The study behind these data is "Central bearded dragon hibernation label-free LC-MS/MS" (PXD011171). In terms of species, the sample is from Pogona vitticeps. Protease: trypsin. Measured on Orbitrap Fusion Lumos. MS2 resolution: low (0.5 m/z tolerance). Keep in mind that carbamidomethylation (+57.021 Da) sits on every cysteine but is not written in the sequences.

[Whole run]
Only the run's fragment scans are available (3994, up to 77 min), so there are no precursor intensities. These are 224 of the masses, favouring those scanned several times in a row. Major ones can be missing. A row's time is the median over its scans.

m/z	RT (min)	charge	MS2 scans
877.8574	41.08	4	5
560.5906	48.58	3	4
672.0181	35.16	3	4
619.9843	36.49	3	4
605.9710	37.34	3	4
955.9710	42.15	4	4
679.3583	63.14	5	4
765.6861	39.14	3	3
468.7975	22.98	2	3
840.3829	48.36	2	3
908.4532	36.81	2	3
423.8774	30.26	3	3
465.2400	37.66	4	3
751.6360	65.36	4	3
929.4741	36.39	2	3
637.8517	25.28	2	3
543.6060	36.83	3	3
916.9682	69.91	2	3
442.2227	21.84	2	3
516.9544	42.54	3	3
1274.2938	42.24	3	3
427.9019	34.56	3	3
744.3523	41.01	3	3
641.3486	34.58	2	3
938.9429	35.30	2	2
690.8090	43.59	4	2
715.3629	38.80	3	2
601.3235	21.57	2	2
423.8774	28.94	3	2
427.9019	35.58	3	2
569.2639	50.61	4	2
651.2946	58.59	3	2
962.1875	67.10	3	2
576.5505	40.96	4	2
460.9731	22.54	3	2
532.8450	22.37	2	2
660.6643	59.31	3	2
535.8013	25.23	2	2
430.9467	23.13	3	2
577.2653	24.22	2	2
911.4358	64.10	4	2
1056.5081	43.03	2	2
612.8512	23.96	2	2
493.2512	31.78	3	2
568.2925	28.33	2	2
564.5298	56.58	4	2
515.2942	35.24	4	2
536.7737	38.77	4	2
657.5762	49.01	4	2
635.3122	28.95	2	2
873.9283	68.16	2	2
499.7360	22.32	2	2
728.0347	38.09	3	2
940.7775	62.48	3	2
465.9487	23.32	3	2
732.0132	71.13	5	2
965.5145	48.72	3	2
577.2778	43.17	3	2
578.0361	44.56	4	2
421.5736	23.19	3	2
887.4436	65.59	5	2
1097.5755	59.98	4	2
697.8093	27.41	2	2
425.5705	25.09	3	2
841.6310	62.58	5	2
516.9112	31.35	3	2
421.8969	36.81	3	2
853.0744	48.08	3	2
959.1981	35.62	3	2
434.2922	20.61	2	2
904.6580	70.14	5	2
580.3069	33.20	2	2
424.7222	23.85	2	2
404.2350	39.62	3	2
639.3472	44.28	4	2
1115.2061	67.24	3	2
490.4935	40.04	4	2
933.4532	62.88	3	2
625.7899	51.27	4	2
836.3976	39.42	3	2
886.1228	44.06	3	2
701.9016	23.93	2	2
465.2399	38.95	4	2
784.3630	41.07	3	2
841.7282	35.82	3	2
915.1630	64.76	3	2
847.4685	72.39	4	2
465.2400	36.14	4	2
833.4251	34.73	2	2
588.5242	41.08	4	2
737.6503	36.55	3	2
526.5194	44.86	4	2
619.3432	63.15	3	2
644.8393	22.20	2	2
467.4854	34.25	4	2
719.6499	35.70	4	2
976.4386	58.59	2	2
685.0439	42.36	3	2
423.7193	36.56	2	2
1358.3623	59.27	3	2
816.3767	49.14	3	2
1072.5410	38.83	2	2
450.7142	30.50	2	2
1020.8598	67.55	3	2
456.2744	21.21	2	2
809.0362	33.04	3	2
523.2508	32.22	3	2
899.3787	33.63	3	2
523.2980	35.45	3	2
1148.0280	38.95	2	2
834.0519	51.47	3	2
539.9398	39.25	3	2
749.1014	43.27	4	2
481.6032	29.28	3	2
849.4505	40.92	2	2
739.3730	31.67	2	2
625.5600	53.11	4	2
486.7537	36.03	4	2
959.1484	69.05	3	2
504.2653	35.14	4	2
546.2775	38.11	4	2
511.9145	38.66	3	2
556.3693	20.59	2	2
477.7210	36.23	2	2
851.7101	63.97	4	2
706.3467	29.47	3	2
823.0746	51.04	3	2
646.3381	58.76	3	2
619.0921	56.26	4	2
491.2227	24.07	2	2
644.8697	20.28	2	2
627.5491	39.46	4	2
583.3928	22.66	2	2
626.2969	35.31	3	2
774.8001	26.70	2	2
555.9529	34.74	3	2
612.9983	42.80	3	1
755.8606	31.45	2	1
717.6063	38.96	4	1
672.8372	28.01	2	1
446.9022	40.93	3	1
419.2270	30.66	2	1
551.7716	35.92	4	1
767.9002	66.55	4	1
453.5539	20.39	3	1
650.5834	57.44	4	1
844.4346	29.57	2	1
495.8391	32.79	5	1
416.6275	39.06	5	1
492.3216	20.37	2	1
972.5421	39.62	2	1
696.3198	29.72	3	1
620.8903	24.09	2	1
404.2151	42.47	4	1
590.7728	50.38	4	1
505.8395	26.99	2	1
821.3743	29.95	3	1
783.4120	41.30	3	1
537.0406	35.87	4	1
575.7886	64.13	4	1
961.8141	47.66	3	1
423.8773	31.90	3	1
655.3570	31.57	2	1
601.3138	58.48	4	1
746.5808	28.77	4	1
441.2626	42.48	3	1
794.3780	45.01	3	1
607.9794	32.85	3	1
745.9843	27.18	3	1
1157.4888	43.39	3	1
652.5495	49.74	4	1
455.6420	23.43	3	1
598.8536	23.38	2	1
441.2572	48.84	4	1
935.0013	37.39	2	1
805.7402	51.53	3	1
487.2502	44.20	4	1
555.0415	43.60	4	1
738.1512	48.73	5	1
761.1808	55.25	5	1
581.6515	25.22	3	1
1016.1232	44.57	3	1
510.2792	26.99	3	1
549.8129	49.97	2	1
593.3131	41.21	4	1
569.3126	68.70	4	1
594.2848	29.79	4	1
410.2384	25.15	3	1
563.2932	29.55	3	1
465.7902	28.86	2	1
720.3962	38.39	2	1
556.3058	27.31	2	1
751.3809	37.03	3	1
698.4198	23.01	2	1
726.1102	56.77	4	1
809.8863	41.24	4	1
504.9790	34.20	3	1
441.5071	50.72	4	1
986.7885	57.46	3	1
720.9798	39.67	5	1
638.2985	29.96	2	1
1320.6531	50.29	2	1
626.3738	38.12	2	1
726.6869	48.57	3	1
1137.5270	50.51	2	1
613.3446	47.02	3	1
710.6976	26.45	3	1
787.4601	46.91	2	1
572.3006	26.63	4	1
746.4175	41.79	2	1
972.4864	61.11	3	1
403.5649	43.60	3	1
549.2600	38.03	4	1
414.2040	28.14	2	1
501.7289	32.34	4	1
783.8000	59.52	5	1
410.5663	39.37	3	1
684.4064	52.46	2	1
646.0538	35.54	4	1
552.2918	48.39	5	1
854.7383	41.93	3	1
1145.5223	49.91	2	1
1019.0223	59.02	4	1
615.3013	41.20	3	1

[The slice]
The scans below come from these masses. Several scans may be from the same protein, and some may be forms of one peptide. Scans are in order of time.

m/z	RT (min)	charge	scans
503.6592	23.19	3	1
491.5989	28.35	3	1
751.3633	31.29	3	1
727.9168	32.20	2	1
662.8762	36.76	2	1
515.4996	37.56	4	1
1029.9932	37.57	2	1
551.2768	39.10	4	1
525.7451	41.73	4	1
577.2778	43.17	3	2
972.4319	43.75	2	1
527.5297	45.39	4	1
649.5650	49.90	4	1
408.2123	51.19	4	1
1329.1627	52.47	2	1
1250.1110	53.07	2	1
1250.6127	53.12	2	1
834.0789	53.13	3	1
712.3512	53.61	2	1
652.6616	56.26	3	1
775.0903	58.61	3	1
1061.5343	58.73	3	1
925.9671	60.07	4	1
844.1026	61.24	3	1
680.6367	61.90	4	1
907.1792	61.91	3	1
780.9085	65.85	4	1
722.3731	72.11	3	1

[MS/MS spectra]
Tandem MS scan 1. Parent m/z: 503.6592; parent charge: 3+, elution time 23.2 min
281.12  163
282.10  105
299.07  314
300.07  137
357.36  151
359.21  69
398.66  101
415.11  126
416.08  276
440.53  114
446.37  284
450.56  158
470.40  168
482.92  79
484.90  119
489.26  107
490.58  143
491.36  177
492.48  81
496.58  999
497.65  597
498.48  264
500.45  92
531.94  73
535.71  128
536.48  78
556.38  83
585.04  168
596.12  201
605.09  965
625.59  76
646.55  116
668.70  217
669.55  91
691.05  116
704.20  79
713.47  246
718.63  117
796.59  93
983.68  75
Interpreted peaks: y7 at 796.59 | y7++ at 398.66 | y9++ at 496.58 | y13++ at 691.05 | b7 at 713.47 | b7++ at 357.36
Plausible peptides:
  KPPPPVPKKPAKPK [0.30]
From: Disks large-associated protein 4 isoform X1 (DLGAP4, A0A6J0UF43), if the peptide is right

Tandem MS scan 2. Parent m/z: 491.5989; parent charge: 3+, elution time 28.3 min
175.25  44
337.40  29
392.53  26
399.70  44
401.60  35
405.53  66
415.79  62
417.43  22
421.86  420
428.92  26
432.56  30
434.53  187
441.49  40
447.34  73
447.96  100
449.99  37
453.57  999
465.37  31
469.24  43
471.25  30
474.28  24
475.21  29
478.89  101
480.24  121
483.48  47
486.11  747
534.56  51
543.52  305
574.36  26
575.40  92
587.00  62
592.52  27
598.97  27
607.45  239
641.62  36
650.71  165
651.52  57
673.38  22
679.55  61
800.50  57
Interpreted peaks: y1 at 175.25 | y3 at 417.43 | y5 at 575.40 | y7 at 800.50 | y8++ at 478.89 | y9++ at 543.52 | y10++ at 607.45 | y11++ at 650.71 | y11+++ at 434.53 | y12++ at 679.55 | y12+++ at 453.57 | b6 at 673.38 | b6++ at 337.40 | b8++ at 449.99
Plausible peptides:
  DGSKERPKSALER [0.99]
From: Pleckstrin homology domain-containing family A member 7 isoform X1 (PLEKHA7, A0A6J0UKF7)

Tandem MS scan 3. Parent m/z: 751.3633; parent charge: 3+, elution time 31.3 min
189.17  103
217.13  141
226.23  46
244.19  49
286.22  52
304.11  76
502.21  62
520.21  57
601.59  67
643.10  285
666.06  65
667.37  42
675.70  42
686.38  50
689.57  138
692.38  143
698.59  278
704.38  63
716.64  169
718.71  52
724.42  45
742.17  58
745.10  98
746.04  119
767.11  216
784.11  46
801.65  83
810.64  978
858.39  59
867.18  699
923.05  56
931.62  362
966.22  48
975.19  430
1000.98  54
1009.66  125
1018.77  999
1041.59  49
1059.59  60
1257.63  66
Interpreted peaks: y10++ at 601.59 | y11++ at 666.06 | y12++ at 716.64 | y13++ at 767.11 | y14++ at 810.64 | y15++ at 867.18 | y16++ at 931.62 | y17++ at 975.19 | y18++ at 1018.77 | b2 at 217.13 | b3 at 304.11 | b5 at 520.21 | y5-NH3 at 667.37 | y14-H2O++ at 801.65 | y17-H2O++ at 966.22 | y18-H2O++ at 1009.66 | b3-H2O at 286.22 | b5-H2O at 502.21 | a2 at 189.17 | a7 at 692.38
Plausible peptides:
  SESSEISTTESNQSTPQKRR [0.99]
From: Sister chromatid cohesion protein PDS5 homolog B (PDS5B, A0A6J0T6I1)

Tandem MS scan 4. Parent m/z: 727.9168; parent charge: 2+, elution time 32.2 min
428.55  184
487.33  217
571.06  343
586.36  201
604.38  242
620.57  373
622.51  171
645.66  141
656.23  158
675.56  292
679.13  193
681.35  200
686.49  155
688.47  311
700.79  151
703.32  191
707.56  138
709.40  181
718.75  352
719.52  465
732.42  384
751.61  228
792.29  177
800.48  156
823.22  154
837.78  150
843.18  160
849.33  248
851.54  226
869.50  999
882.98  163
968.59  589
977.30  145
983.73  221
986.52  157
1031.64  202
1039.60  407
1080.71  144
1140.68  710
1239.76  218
Interpreted peaks: y5 at 604.38 | y6 at 732.42 | y7 at 869.50 | y8 at 968.59 | y9 at 1039.60 | y10 at 1140.68 | y10++ at 571.06 | y11 at 1239.76 | y11++ at 620.57 | b5 at 487.33 | b8 at 851.54 | y12-H2O++ at 675.56 | b6 or y5-H2O at 586.36 | precursor-H2O++ at 718.75
Plausible peptides:
  SKVTAVHKANIMR [0.99]
From: Isocitrate dehydrogenase [NAD] subunit, mitochondrial (IDH3A, A0A6J0T351)

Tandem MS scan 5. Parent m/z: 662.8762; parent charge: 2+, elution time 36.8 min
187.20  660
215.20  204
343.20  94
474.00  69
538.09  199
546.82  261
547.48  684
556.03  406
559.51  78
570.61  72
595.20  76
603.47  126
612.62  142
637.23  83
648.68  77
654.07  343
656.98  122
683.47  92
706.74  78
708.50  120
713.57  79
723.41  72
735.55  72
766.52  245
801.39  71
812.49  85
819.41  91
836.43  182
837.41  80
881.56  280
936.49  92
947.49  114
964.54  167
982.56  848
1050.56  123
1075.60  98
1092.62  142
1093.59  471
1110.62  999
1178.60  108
Interpreted peaks: nothing assigned
Plausible peptides: unassigned

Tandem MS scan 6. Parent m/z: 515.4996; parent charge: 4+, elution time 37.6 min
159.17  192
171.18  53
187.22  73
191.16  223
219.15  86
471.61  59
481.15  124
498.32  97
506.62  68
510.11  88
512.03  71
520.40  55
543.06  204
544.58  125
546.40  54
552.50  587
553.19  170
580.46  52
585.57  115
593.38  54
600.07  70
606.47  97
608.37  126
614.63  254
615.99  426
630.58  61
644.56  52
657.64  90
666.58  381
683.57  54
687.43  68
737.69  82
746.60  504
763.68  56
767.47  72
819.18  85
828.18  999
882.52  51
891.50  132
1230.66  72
Interpreted peaks: y8 at 891.50 | y9++ at 510.11 | y11 at 1230.66 | y11++ at 615.99 | y12++ at 666.58 | y13++ at 746.60 | y13+++ at 498.32 | y14++ at 828.18 | y14+++ at 552.50 | y16+++ at 614.63 | b2 at 219.15 | y12-H2O++ at 657.64 | y13-H2O++ at 737.69 | y14-H2O++ at 819.18 | a2 at 191.16
Plausible peptides:
  SMSVYCTPNKPSRTAMTK [0.99]
From: Calcium-transporting ATPase (ATP2A2, A0ABM5F2E0)

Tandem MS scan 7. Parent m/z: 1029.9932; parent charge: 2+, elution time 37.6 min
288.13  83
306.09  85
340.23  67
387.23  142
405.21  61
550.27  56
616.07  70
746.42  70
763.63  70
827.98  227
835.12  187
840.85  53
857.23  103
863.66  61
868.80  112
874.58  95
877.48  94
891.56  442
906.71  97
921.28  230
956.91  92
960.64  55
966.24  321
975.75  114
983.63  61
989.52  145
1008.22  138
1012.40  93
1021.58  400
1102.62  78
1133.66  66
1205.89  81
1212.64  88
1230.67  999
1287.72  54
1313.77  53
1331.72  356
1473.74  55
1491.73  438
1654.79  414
The same neutral mass as scan 6, in a different charge state and at about the same time. Recurring here: scan 6's y8, y11, y11++, y13++ and y14++.
Interpreted peaks: y8 at 891.56 | y10 at 1133.66 | y11 at 1230.67 | y11++ at 616.07 | y12 at 1331.72 | y13 at 1491.73 | y13++ at 746.42 | y14 at 1654.79 | y14++ at 827.98 | y15++ at 877.48 | y16++ at 921.28 | b3 at 306.09 | b4 at 405.21 | b15++ at 840.85 | b16++ at 906.71 | b17++ at 956.91 | y11-H2O at 1212.64 | y12-H2O at 1313.77 | y13-H2O at 1473.74 | b3-H2O at 288.13 | b4-H2O at 387.23 | b5-H2O at 550.27 | a9 at 1012.40
Plausible peptides:
  SMSVYCTPNKPSRTAMTK [0.99]
From: Calcium-transporting ATPase (ATP2A2, A0ABM5F2E0)

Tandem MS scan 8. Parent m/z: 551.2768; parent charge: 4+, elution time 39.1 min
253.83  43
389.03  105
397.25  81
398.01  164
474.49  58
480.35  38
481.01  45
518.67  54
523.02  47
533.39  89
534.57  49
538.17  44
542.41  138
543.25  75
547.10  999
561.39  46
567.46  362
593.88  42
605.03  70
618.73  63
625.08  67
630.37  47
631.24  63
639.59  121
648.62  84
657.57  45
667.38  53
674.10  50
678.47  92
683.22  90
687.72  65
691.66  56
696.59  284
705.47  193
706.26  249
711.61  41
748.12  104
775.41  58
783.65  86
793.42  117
Interpreted peaks: y4 at 480.35 | y5 at 567.46 | y7 at 793.42 | y7++ at 397.25 | b11++ at 605.03 | b12++ at 648.62 | y6-H2O at 678.47 | y7-H2O at 775.41 | b12-H2O++ at 639.59 | y6 or b13-H2O++ at 696.59 | b13++ or b6-H2O at 705.47 | precursor-H2O++++ at 547.10
Plausible peptides:
  EKSKHLLEVGSSNPESSMSR [0.90]
From: Pleckstrin homology domain-containing family A member 7 isoform X1 (PLEKHA7, A0A6J0UKF7)

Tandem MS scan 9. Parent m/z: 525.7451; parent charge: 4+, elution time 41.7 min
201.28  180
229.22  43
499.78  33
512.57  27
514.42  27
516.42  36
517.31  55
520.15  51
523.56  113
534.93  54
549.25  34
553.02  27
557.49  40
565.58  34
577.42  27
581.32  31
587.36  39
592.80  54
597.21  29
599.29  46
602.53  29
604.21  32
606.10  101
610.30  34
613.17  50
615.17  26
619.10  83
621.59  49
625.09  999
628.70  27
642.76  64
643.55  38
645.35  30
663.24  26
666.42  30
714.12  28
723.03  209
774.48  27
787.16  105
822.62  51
Interpreted peaks: y4 at 604.21 | y9++ at 599.29 | y11++ at 723.03 | y12++ at 787.16 | y13++ at 822.62 | y15+++ at 606.10 | y16+++ at 625.09 | a2 at 201.28 | y16-NH3+++ or y16-H2O+++ at 619.10
Plausible peptides:
  DLGGNAKCSEYTAEICRR [0.99]
From: Isocitrate dehydrogenase [NAD] subunit, mitochondrial (IDH3A, A0A6J0T351)

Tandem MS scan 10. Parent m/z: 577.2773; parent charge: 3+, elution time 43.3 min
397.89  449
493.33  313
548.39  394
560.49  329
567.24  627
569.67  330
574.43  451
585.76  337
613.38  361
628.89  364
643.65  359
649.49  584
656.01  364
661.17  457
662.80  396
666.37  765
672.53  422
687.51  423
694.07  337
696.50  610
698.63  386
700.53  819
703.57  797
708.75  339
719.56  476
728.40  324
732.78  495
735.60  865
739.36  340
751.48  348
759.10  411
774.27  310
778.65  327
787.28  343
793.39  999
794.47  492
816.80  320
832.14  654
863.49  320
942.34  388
Interpreted peaks: y5 at 567.24 | y6 at 696.50 | y7 at 793.39 | y11++ at 569.67 | b4 at 493.33 | b6 at 649.49 | b15++ at 778.65 | y7 M+1 at 794.47
Plausible peptides:
  HLLEVGSSNPESSMSR [0.90]
From: Pleckstrin homology domain-containing family A member 7 isoform X1 (PLEKHA7, A0A6J0UKF7)

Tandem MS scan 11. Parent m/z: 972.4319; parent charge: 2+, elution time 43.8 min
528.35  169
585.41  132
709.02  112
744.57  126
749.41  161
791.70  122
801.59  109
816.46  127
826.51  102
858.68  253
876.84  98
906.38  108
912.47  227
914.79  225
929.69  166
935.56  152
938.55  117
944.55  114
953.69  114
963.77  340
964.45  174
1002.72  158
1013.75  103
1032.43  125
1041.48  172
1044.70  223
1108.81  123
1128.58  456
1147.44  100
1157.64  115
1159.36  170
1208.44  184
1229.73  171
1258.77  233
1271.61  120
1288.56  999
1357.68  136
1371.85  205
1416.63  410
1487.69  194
Interpreted peaks: y6 at 749.41 | y7 at 912.47 | y8 at 1041.48 | y9 at 1128.58 | y10 at 1288.56 | y11 at 1416.63 | y11++ at 709.02 | y12 at 1487.69 | y12++ at 744.57 | y13++ at 801.59 | y15++ at 858.68 | b6 at 528.35 | b8 at 816.46 | b10 at 1032.43 | precursor-H2O++ at 963.77
Plausible peptides:
  DLGGNAKCSEYTAEICR [0.99]
From: Isocitrate dehydrogenase [NAD] subunit, mitochondrial (IDH3A, A0A6J0T351)

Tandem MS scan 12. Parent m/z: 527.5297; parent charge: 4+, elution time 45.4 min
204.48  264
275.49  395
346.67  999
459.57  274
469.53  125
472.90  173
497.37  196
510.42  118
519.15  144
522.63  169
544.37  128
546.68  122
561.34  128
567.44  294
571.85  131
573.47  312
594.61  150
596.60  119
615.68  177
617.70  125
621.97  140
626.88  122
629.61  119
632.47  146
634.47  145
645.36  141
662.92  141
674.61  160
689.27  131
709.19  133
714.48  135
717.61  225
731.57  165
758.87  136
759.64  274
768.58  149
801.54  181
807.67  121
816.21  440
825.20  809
Interpreted peaks: y2 at 204.48 | y3 at 275.49 | y4 at 346.67 | y5 at 459.57 | y6 at 573.47 | y7 at 674.61 | y8 at 731.57 | b12++ at 689.27 | b15++ at 825.20 | b5-H2O at 510.42 | b15-H2O++ at 816.21 | b13++ or y14-H2O++ at 717.61
Plausible peptides:
  AVNQDKKNMLFSGTNIAAGK [0.90]
From: Calcium-transporting ATPase (ATP2A2, A0ABM5F2E0)

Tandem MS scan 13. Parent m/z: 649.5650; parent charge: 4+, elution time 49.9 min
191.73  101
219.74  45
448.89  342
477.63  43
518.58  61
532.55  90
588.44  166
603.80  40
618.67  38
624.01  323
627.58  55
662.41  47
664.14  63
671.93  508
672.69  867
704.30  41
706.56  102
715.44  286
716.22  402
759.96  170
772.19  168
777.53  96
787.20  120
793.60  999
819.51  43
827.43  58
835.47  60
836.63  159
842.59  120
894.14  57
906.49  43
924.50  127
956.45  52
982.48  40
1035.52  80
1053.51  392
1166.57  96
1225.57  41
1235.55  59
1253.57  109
Interpreted peaks: y6 at 704.30 | y7 at 819.51 | y12++ at 671.93 | y13++ at 715.44 | y14++ at 772.19 | y15++ at 836.63 | y16++ at 894.14 | b6 at 662.41 | b8 at 924.50 | b9 at 1053.51 | b10 at 1166.57 | b11 at 1253.57 | b11++ at 627.58 | y13-H2O++ at 706.56 | y15-H2O++ at 827.43 | y21-H2O+++ at 787.20 | b8-H2O at 906.49 | b9-H2O at 1035.52 | b11-H2O at 1235.55
Plausible peptides:
  AFTGREFDELSPAAQRDACLNAR [0.90]
From: Calcium-transporting ATPase (ATP2A2, A0ABM5F2E0)

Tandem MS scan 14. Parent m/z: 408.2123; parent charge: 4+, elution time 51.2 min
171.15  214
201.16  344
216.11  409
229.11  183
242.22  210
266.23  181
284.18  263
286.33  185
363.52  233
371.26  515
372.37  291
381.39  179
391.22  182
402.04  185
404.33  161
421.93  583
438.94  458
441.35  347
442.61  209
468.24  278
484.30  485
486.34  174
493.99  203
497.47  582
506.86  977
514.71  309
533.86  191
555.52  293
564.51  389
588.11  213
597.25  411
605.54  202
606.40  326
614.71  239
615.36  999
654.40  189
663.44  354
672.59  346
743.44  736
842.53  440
Interpreted peaks: y2 at 284.18 | y3 at 371.26 | y4 at 484.30 | y5 at 615.36 | y6 at 743.44 | y7 at 842.53 | y7++ at 421.93 | y9++ at 506.86 | y10++ at 564.51 | y11++ at 614.71 | y12++ at 672.59 | b2 at 216.11 | b4 at 402.04 | y2-H2O at 266.23 | y10-H2O++ at 555.52
Plausible peptides:
  TNADTDGLVKMLSHK [0.99]
From: Dihydrolipoyl dehydrogenase (DLD, A0A6J0SFW3)

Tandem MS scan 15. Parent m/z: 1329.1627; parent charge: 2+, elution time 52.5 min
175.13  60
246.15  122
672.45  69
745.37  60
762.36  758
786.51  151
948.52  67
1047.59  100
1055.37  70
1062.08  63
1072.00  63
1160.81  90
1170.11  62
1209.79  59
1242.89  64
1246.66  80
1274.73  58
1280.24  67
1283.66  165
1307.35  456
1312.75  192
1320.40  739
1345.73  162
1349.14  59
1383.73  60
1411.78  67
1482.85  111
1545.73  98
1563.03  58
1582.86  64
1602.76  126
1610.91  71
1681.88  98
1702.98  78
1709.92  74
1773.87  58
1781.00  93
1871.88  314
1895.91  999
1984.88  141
Interpreted peaks: y1 at 175.13 | y2 at 246.15 | y7 at 762.36 | y9 at 948.52 | y10 at 1047.59 | y12 at 1246.66 | y13 at 1345.73 | y15 at 1545.73 | y16 at 1602.76 | y19 at 1871.88 | b6 at 672.45 | b7 at 786.51 | b13 at 1312.75 | b14 at 1411.78 | b15 at 1482.85 | b16 at 1610.91 | b17 at 1709.92 | b18 at 1781.00 | b19 at 1895.91 | y7-NH3 at 745.37 | y23-H2O++ at 1160.81 | a14 at 1383.73 | a16 at 1582.86 | a17 at 1681.88 | precursor-H2O++ at 1320.40
Plausible peptides:
  ATFPVRNPATGAEVAQVADCGVAEAR [0.99]
From: Succinate-semialdehyde dehydrogenase (ALDH5A1, A0A6J0SLG5)

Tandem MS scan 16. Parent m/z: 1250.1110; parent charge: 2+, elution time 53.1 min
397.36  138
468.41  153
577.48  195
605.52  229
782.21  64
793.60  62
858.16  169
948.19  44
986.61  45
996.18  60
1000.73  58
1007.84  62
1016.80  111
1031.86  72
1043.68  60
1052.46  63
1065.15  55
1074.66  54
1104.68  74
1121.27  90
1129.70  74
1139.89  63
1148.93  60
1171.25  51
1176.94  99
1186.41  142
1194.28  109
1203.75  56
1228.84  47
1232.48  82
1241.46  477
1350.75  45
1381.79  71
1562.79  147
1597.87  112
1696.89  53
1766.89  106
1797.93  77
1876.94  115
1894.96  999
Interpreted peaks: y13 at 1381.79 | y15 at 1597.87 | y16 at 1696.89 | y17 at 1797.93 | y18 at 1894.96 | y18++ at 948.19 | y19++ at 1016.80 | y20++ at 1052.46 | b3 at 397.36 | b4 at 468.41 | b5 at 605.52 | b18++ at 996.18 | b19++ at 1031.86 | y18-H2O at 1876.94 | a5 at 577.48 | precursor-H2O++ at 1241.46
Plausible peptides:
  VCHAHPTVSEAFREANLAASFGK [0.99]
From: Dihydrolipoyl dehydrogenase (DLD, A0A6J0SFW3)

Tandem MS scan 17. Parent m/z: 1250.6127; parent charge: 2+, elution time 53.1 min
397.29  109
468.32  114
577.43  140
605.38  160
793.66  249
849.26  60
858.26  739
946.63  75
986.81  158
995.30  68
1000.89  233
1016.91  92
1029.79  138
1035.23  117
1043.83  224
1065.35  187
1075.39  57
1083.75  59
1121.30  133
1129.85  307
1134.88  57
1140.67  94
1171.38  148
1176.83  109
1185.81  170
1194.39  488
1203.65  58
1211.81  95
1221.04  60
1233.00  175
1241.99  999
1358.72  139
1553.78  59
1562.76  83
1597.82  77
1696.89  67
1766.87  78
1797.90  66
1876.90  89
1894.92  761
Interpreted peaks: y8 at 946.63 | y9 at 1083.75 | y10 at 1140.67 | y11 at 1211.81 | y12 at 1358.72 | y14++ at 793.66 | y15++ at 858.26 | y18++ at 1000.89 | y19++ at 1065.35 | y20++ at 1129.85 | y21++ at 1194.39 | b18++ at 1043.83 | y4-H2O at 397.29 | y15-H2O at 1696.89 | y15-H2O++ at 849.26 | b16-H2O at 1797.90 | b17++ or b9 at 986.81 | precursor-H2O++ at 1241.99
Plausible peptides:
  IEEELGDEARFAGHNFRNPSVL [0.99]
From: Alpha-enolase (ENO2, A0A6J0UNW7)

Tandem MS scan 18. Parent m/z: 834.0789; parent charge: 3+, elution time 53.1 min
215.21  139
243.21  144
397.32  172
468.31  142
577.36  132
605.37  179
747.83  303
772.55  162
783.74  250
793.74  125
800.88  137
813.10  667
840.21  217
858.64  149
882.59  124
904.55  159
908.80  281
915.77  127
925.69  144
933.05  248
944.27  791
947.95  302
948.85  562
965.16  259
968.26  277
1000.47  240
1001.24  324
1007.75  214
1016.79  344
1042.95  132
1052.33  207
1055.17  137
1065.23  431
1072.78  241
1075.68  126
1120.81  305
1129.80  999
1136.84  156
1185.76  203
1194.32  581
The same neutral mass as scan 17, at another charge and at about the same time. Shared peaks include scan 17's y14++, y18++, y19++, y20++ and y21++.
Interpreted peaks: y14++ at 793.74 | y16++ at 915.77 | y17++ at 944.27 | y18++ at 1000.47 | y19++ at 1065.23 | y20++ at 1129.80 | y21++ at 1194.32 | b2 at 243.21 | b16++ at 908.80 | y4-H2O at 397.32 | a2 at 215.21
Plausible peptides:
  IEEELGDEARFAGHNFRNPSVL [0.90]
From: Alpha-enolase (ENO2, A0A6J0UNW7)

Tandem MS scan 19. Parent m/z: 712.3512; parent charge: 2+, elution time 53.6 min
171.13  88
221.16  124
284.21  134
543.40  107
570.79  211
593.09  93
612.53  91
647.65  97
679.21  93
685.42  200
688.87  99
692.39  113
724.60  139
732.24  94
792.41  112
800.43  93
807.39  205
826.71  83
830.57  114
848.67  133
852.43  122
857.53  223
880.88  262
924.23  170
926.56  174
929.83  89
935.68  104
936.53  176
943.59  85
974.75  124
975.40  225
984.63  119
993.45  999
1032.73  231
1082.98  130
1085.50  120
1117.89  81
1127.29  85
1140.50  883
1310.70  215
Interpreted peaks: y6 at 692.39 | y7 at 807.39 | y8 at 936.53 | y9 at 993.45 | y10 at 1140.50 | y10++ at 570.79 | y12 at 1310.70 | b2 at 171.13 | b3 at 284.21 | b7 at 732.24 | y9-H2O at 975.40
Plausible peptides:
  IGIFGEDEDVTTK [0.99]
From: Calcium-transporting ATPase (ATP2A2, A0ABM5F2E0)

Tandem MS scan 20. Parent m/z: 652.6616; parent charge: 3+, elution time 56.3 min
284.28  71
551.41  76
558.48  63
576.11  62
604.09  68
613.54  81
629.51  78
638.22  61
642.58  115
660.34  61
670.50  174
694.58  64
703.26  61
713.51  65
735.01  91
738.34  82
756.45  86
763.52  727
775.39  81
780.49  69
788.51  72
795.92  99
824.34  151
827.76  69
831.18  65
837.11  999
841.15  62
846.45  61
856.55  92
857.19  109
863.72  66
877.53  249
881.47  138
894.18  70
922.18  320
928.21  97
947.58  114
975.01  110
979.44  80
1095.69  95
Interpreted peaks: y5 at 551.41 | y7 at 780.49 | y8 at 881.47 | y10 at 1095.69 | y12++ at 670.50 | y13++ at 735.01 | y14++ at 763.52 | y15++ at 837.11 | y15+++ at 558.48 | y17++ at 922.18 | b3 at 284.28 | y11-H2O++ at 604.09 | b13-H2O++ at 694.58
Plausible peptides:
  IGIFGEDEDVTTKAFTGR [0.99]
From: Calcium-transporting ATPase (ATP2A2, A0ABM5F2E0)

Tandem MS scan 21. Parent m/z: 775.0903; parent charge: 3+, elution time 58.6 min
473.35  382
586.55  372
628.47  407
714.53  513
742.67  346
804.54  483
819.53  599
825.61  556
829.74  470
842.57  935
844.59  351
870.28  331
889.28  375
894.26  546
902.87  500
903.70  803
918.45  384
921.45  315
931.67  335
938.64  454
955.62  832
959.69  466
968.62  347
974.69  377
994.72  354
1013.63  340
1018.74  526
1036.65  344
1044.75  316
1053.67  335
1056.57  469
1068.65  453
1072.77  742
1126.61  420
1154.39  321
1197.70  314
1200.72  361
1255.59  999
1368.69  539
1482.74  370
Interpreted peaks: y4 at 473.35 | y5 at 586.55 | y6 at 714.53 | y7 at 842.57 | y8 at 955.62 | y9 at 1068.65 | y10 at 1197.70 | b10 at 968.62 | b12 at 1126.61 | b13 at 1255.59 | b13++ at 628.47 | b14 at 1368.69
Plausible peptides:
  KAPAGIGEDESAELIQQINVLK [0.90]
From: Microtubule-associated protein RP/EB family member 1 isoform X2 (MAPRE1, A0ABM5G4X8)

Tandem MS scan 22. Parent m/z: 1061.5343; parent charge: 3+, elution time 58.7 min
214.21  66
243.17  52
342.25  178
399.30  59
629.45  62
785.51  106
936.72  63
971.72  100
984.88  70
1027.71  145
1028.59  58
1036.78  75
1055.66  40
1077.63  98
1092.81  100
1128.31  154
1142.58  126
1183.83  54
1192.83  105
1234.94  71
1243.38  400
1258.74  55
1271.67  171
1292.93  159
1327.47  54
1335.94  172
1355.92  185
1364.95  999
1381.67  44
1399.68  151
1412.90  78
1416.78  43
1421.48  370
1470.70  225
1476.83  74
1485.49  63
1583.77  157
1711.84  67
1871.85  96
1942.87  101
Interpreted peaks: y3 at 399.30 | y5 at 629.45 | y7 at 785.51 | y10 at 1142.58 | y11 at 1271.67 | y12 at 1399.68 | y13 at 1470.70 | y14 at 1583.77 | y15 at 1711.84 | y16 at 1871.85 | y16++ at 936.72 | y17 at 1942.87 | y19++ at 1092.81 | y20++ at 1128.31 | y21++ at 1192.83 | y22++ at 1243.38 | y23++ at 1292.93 | y24++ at 1335.94 | y25++ at 1364.95 | y26++ at 1421.48 | y27++ at 1485.49 | b2 at 214.21 | b3 at 342.25 | y12-H2O at 1381.67 | y21-H2O++ at 1183.83 | y25-H2O++ at 1355.92 | precursor-H2O+++ at 1055.66
Plausible peptides:
  VNQIGSVTEAIQACKLAQENGWGVMVSHR [0.99]
From: Alpha-enolase (ENO2, A0A6J0UNW7)

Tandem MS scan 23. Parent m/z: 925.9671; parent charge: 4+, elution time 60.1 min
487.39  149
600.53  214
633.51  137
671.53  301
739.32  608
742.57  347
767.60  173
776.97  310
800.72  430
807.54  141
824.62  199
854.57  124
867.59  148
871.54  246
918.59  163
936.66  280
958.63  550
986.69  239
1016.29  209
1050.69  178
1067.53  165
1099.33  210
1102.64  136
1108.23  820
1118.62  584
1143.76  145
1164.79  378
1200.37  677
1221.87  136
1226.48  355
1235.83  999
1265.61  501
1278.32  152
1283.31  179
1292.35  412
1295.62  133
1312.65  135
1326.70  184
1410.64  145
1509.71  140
Interpreted peaks: y4 at 487.39 | y5 at 600.53 | y6 at 671.53 | y7 at 742.57 | y9 at 958.63 | y10 at 1118.62 | b18++ at 986.69 | b20++ at 1050.69 | b21++ at 1108.23 | b21+++ at 739.32 | b22++ at 1164.79 | b22+++ at 776.97 | b23++ at 1200.37 | b23+++ at 800.72 | b24++ at 1235.83 | b25++ at 1292.35 | y8-NH3 at 854.57 | b21-H2O++ at 1099.33 | b25-H2O++ at 1283.31 | b8 or y8 at 871.54
Plausible peptides:
  LADDVDLERVANETHGHVGADLAALCSEAALQAIR [0.90]
From: vesicle-fusing ATPase (LOC110082643, A0ABM5FM00)

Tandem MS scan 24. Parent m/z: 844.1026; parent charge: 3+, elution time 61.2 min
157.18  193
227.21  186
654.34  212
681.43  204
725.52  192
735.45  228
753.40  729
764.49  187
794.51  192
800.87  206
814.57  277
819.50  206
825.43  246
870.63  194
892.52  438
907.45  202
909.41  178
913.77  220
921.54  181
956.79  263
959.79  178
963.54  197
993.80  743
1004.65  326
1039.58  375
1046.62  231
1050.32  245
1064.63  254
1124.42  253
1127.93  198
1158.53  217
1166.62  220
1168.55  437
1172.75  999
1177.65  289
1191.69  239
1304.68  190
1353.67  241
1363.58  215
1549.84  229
Interpreted peaks: y6 at 764.49 | y8 at 892.52 | y9 at 1039.58 | y10 at 1168.55 | y12 at 1353.67 | b6 at 654.34 | b7 at 753.40 | b9 at 963.54 | b10 at 1064.63 | b11 at 1177.65 | y14-H2O at 1549.84 | b7-H2O at 735.45 | b10-H2O at 1046.62
Plausible peptides:
  THTQDAVPLTLGQEFGAYVQQVK [0.90]
From: Fumarate hydratase, mitochondrial (FH, A0A6J0VAM0)

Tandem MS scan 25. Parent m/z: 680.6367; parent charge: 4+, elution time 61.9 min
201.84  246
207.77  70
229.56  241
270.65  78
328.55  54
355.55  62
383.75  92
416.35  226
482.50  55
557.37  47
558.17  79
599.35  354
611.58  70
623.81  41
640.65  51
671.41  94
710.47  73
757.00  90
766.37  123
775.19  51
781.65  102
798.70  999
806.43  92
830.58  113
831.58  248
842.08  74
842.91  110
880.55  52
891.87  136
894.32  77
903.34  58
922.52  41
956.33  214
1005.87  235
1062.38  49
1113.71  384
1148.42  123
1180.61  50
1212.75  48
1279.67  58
Interpreted peaks: y7 at 830.58 | y10 at 1113.71 | y10++ at 557.37 | y11 at 1212.75 | y14++ at 757.00 | y15++ at 806.43 | y16++ at 842.08 | y17++ at 891.87 | y18++ at 956.33 | y19++ at 1005.87 | y20++ at 1062.38 | y22++ at 1148.42 | y24+++ at 831.58 | b5 at 482.50 | b7 at 710.47 | b13-H2O++ at 623.81 | a8 at 781.65
Plausible peptides:
  DIVPGDIVEVAVGDKVPADIRITSIK [0.99]
From: Calcium-transporting ATPase (ATP2A2, A0ABM5F2E0)

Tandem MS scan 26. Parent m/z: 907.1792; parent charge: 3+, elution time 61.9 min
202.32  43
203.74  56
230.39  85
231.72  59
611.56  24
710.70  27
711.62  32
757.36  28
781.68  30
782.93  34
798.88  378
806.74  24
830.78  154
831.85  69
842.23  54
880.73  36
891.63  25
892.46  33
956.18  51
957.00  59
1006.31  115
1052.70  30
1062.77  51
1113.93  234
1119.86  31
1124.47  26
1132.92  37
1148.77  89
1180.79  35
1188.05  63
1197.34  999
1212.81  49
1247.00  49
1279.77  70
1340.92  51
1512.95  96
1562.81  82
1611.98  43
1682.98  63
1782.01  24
Same neutral mass as scan 25, at another charge and at about the same time. Recurring here: that scan's y7, y10, y11, y15++, y16++, y17++ and y18++.
Interpreted peaks: y7 at 830.78 | y10 at 1113.93 | y11 at 1212.81 | y12 at 1340.92 | y14 at 1512.95 | y15 at 1611.98 | y15++ at 806.74 | y16 at 1682.98 | y16++ at 842.23 | y17 at 1782.01 | y17++ at 891.63 | y18++ at 956.18 | y21++ at 1119.86 | y7 M+1 at 831.85
Plausible peptides:
  DIVPGDIVEVAVGDKVPADIRITSIK [0.90]
From: Calcium-transporting ATPase (ATP2A2, A0ABM5F2E0)

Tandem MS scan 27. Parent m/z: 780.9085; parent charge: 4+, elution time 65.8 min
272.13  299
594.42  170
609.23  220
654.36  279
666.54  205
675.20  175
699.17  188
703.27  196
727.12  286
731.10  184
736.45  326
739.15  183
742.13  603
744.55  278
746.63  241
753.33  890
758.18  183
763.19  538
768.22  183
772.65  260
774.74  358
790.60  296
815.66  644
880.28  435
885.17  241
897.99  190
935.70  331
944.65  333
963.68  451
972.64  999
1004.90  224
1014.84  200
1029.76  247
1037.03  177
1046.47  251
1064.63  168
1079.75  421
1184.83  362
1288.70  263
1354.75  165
Compared with scan 24, this peptide measures about 590.32 Da heavier. Shared peaks include that scan's b6, b7, b9 and b10. Shifted by that mass: that scan's y6 to 1354.75 (y11 here).
Interpreted peaks: y5 at 609.23 | y11 at 1354.75 | y13++ at 742.13 | y14++ at 815.66 | y15++ at 880.28 | y17++ at 972.64 | y19++ at 1079.75 | y20+++ at 758.18 | y21++ at 1184.83 | b6 at 654.36 | b7 at 753.33 | b9 at 963.68 | b10 at 1064.63 | b14++ at 746.63 | b19++ at 1014.84 | b7-NH3 at 736.45 | b10-H2O at 1046.47
Plausible peptides:
  THTQDAVPLTLGQEFGAYVQQVKYGITR [0.90]
From: Fumarate hydratase, mitochondrial (FH, A0A6J0VAM0)

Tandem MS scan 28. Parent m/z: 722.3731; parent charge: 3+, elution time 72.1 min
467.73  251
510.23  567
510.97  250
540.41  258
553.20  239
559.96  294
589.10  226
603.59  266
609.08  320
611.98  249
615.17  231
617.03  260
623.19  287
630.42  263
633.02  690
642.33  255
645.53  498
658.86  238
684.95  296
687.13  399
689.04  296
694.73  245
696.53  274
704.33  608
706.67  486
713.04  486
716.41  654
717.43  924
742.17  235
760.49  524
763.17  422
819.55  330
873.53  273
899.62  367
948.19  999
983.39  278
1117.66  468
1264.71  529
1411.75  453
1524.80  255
Interpreted peaks: y6 at 645.53 | y7 at 760.49 | y8 at 873.53 | y10 at 1117.66 | y11 at 1264.71 | y11++ at 633.02 | y12 at 1411.75 | y12++ at 706.67 | y13 at 1524.80 | y13++ at 763.17 | y14++ at 819.55 | y15++ at 899.62 | y16++ at 948.19 | y17++ at 983.39 | y5-H2O at 540.41 | b5-H2O at 510.23 | precursor-H2O+++ at 716.41
Plausible peptides:
  QAAPCILFFDELDSIAKAR [0.99]
From: vesicle-fusing ATPase (LOC110082643, A0ABM5FM00)

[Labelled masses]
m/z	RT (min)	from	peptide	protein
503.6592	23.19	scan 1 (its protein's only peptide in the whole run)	KPPPPVPKKPAKPK (only a guess)	DLGAP4, if the peptide is right (rests on one peptide)
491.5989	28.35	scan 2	DGSKERPKSALER	PLEKHA7
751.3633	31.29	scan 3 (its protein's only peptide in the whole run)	SESSEISTTESNQSTPQKRR	PDS5B (rests on one peptide)
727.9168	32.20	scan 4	SKVTAVHKANIMR	IDH3A
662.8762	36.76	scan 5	unlabelled	-
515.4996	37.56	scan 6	SMSVYCTPNKPSRTAMTK	ATP2A2
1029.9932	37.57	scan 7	SMSVYCTPNKPSRTAMTK	ATP2A2
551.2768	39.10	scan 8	EKSKHLLEVGSSNPESSMSR	PLEKHA7
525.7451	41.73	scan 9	DLGGNAKCSEYTAEICRR	IDH3A
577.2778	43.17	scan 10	HLLEVGSSNPESSMSR	PLEKHA7
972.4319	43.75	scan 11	DLGGNAKCSEYTAEICR	IDH3A
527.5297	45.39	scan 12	AVNQDKKNMLFSGTNIAAGK	ATP2A2
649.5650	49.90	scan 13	AFTGREFDELSPAAQRDACLNAR	ATP2A2
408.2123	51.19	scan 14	TNADTDGLVKMLSHK	DLD
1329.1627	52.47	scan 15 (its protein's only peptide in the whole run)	ATFPVRNPATGAEVAQVADCGVAEAR	ALDH5A1 (rests on one peptide)
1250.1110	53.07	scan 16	VCHAHPTVSEAFREANLAASFGK	DLD
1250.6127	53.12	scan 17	IEEELGDEARFAGHNFRNPSVL	ENO2
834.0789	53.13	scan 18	IEEELGDEARFAGHNFRNPSVL	ENO2
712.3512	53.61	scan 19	IGIFGEDEDVTTK	ATP2A2
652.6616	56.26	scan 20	IGIFGEDEDVTTKAFTGR	ATP2A2
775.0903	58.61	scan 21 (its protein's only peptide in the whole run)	KAPAGIGEDESAELIQQINVLK	MAPRE1 (rests on one peptide)
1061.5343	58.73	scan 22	VNQIGSVTEAIQACKLAQENGWGVMVSHR	ENO2
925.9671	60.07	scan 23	LADDVDLERVANETHGHVGADLAALCSEAALQAIR	vesicle-fusing ATPase (A0ABM5FM00)
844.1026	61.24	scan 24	THTQDAVPLTLGQEFGAYVQQVK	Fumarate hydratase, mitochondrial (A0A6J0VAM0)
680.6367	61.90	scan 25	DIVPGDIVEVAVGDKVPADIRITSIK	ATP2A2
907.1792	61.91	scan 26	DIVPGDIVEVAVGDKVPADIRITSIK	ATP2A2
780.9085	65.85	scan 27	THTQDAVPLTLGQEFGAYVQQVKYGITR	Fumarate hydratase, mitochondrial (A0A6J0VAM0)
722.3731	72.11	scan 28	QAAPCILFFDELDSIAKAR	vesicle-fusing ATPase (A0ABM5FM00)

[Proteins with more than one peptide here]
- Scans 2, 8 and 10: 3 peptides of Pleckstrin homology domain-containing family A member 7 isoform X1 (PLEKHA7, A0A6J0UKF7). These scans cover residues 367-386 and 1048-1060 of its 1290 residues.
- Scans 4, 9 and 11: 3 peptides of Isocitrate dehydrogenase [NAD] subunit, mitochondrial (IDH3A, A0A6J0T351). These scans cover residues 192-204 and 343-360 of its 365 residues.
- Scans 6, 7, 12, 13, 19, 20, 25 and 26: 6 peptides of Calcium-transporting ATPase (ATP2A2, A0ABM5F2E0). These scans cover residues 144-169, 199-218, 493-510 and 638-673 of its 1042 residues.
- Scans 14 and 16: 2 peptides of Dihydrolipoyl dehydrogenase (DLD, A0A6J0SFW3). These scans cover residues 430-444 and 482-504 of its 508 residues.
- Scans 17, 18 and 22: 2 peptides of Alpha-enolase (ENO2, A0A6J0UNW7). These scans cover residues 344-372 and 413-434 of its 434 residues.
- Scans 23 and 28: 2 peptides of vesicle-fusing ATPase (LOC110082643, A0ABM5FM00). These scans cover residues 391-425 and 569-587 of its 811 residues.
- Scans 24 and 27: 2 peptides of Fumarate hydratase, mitochondrial (FH, A0A6J0VAM0). These scans cover residues 224-251 of its 500 residues.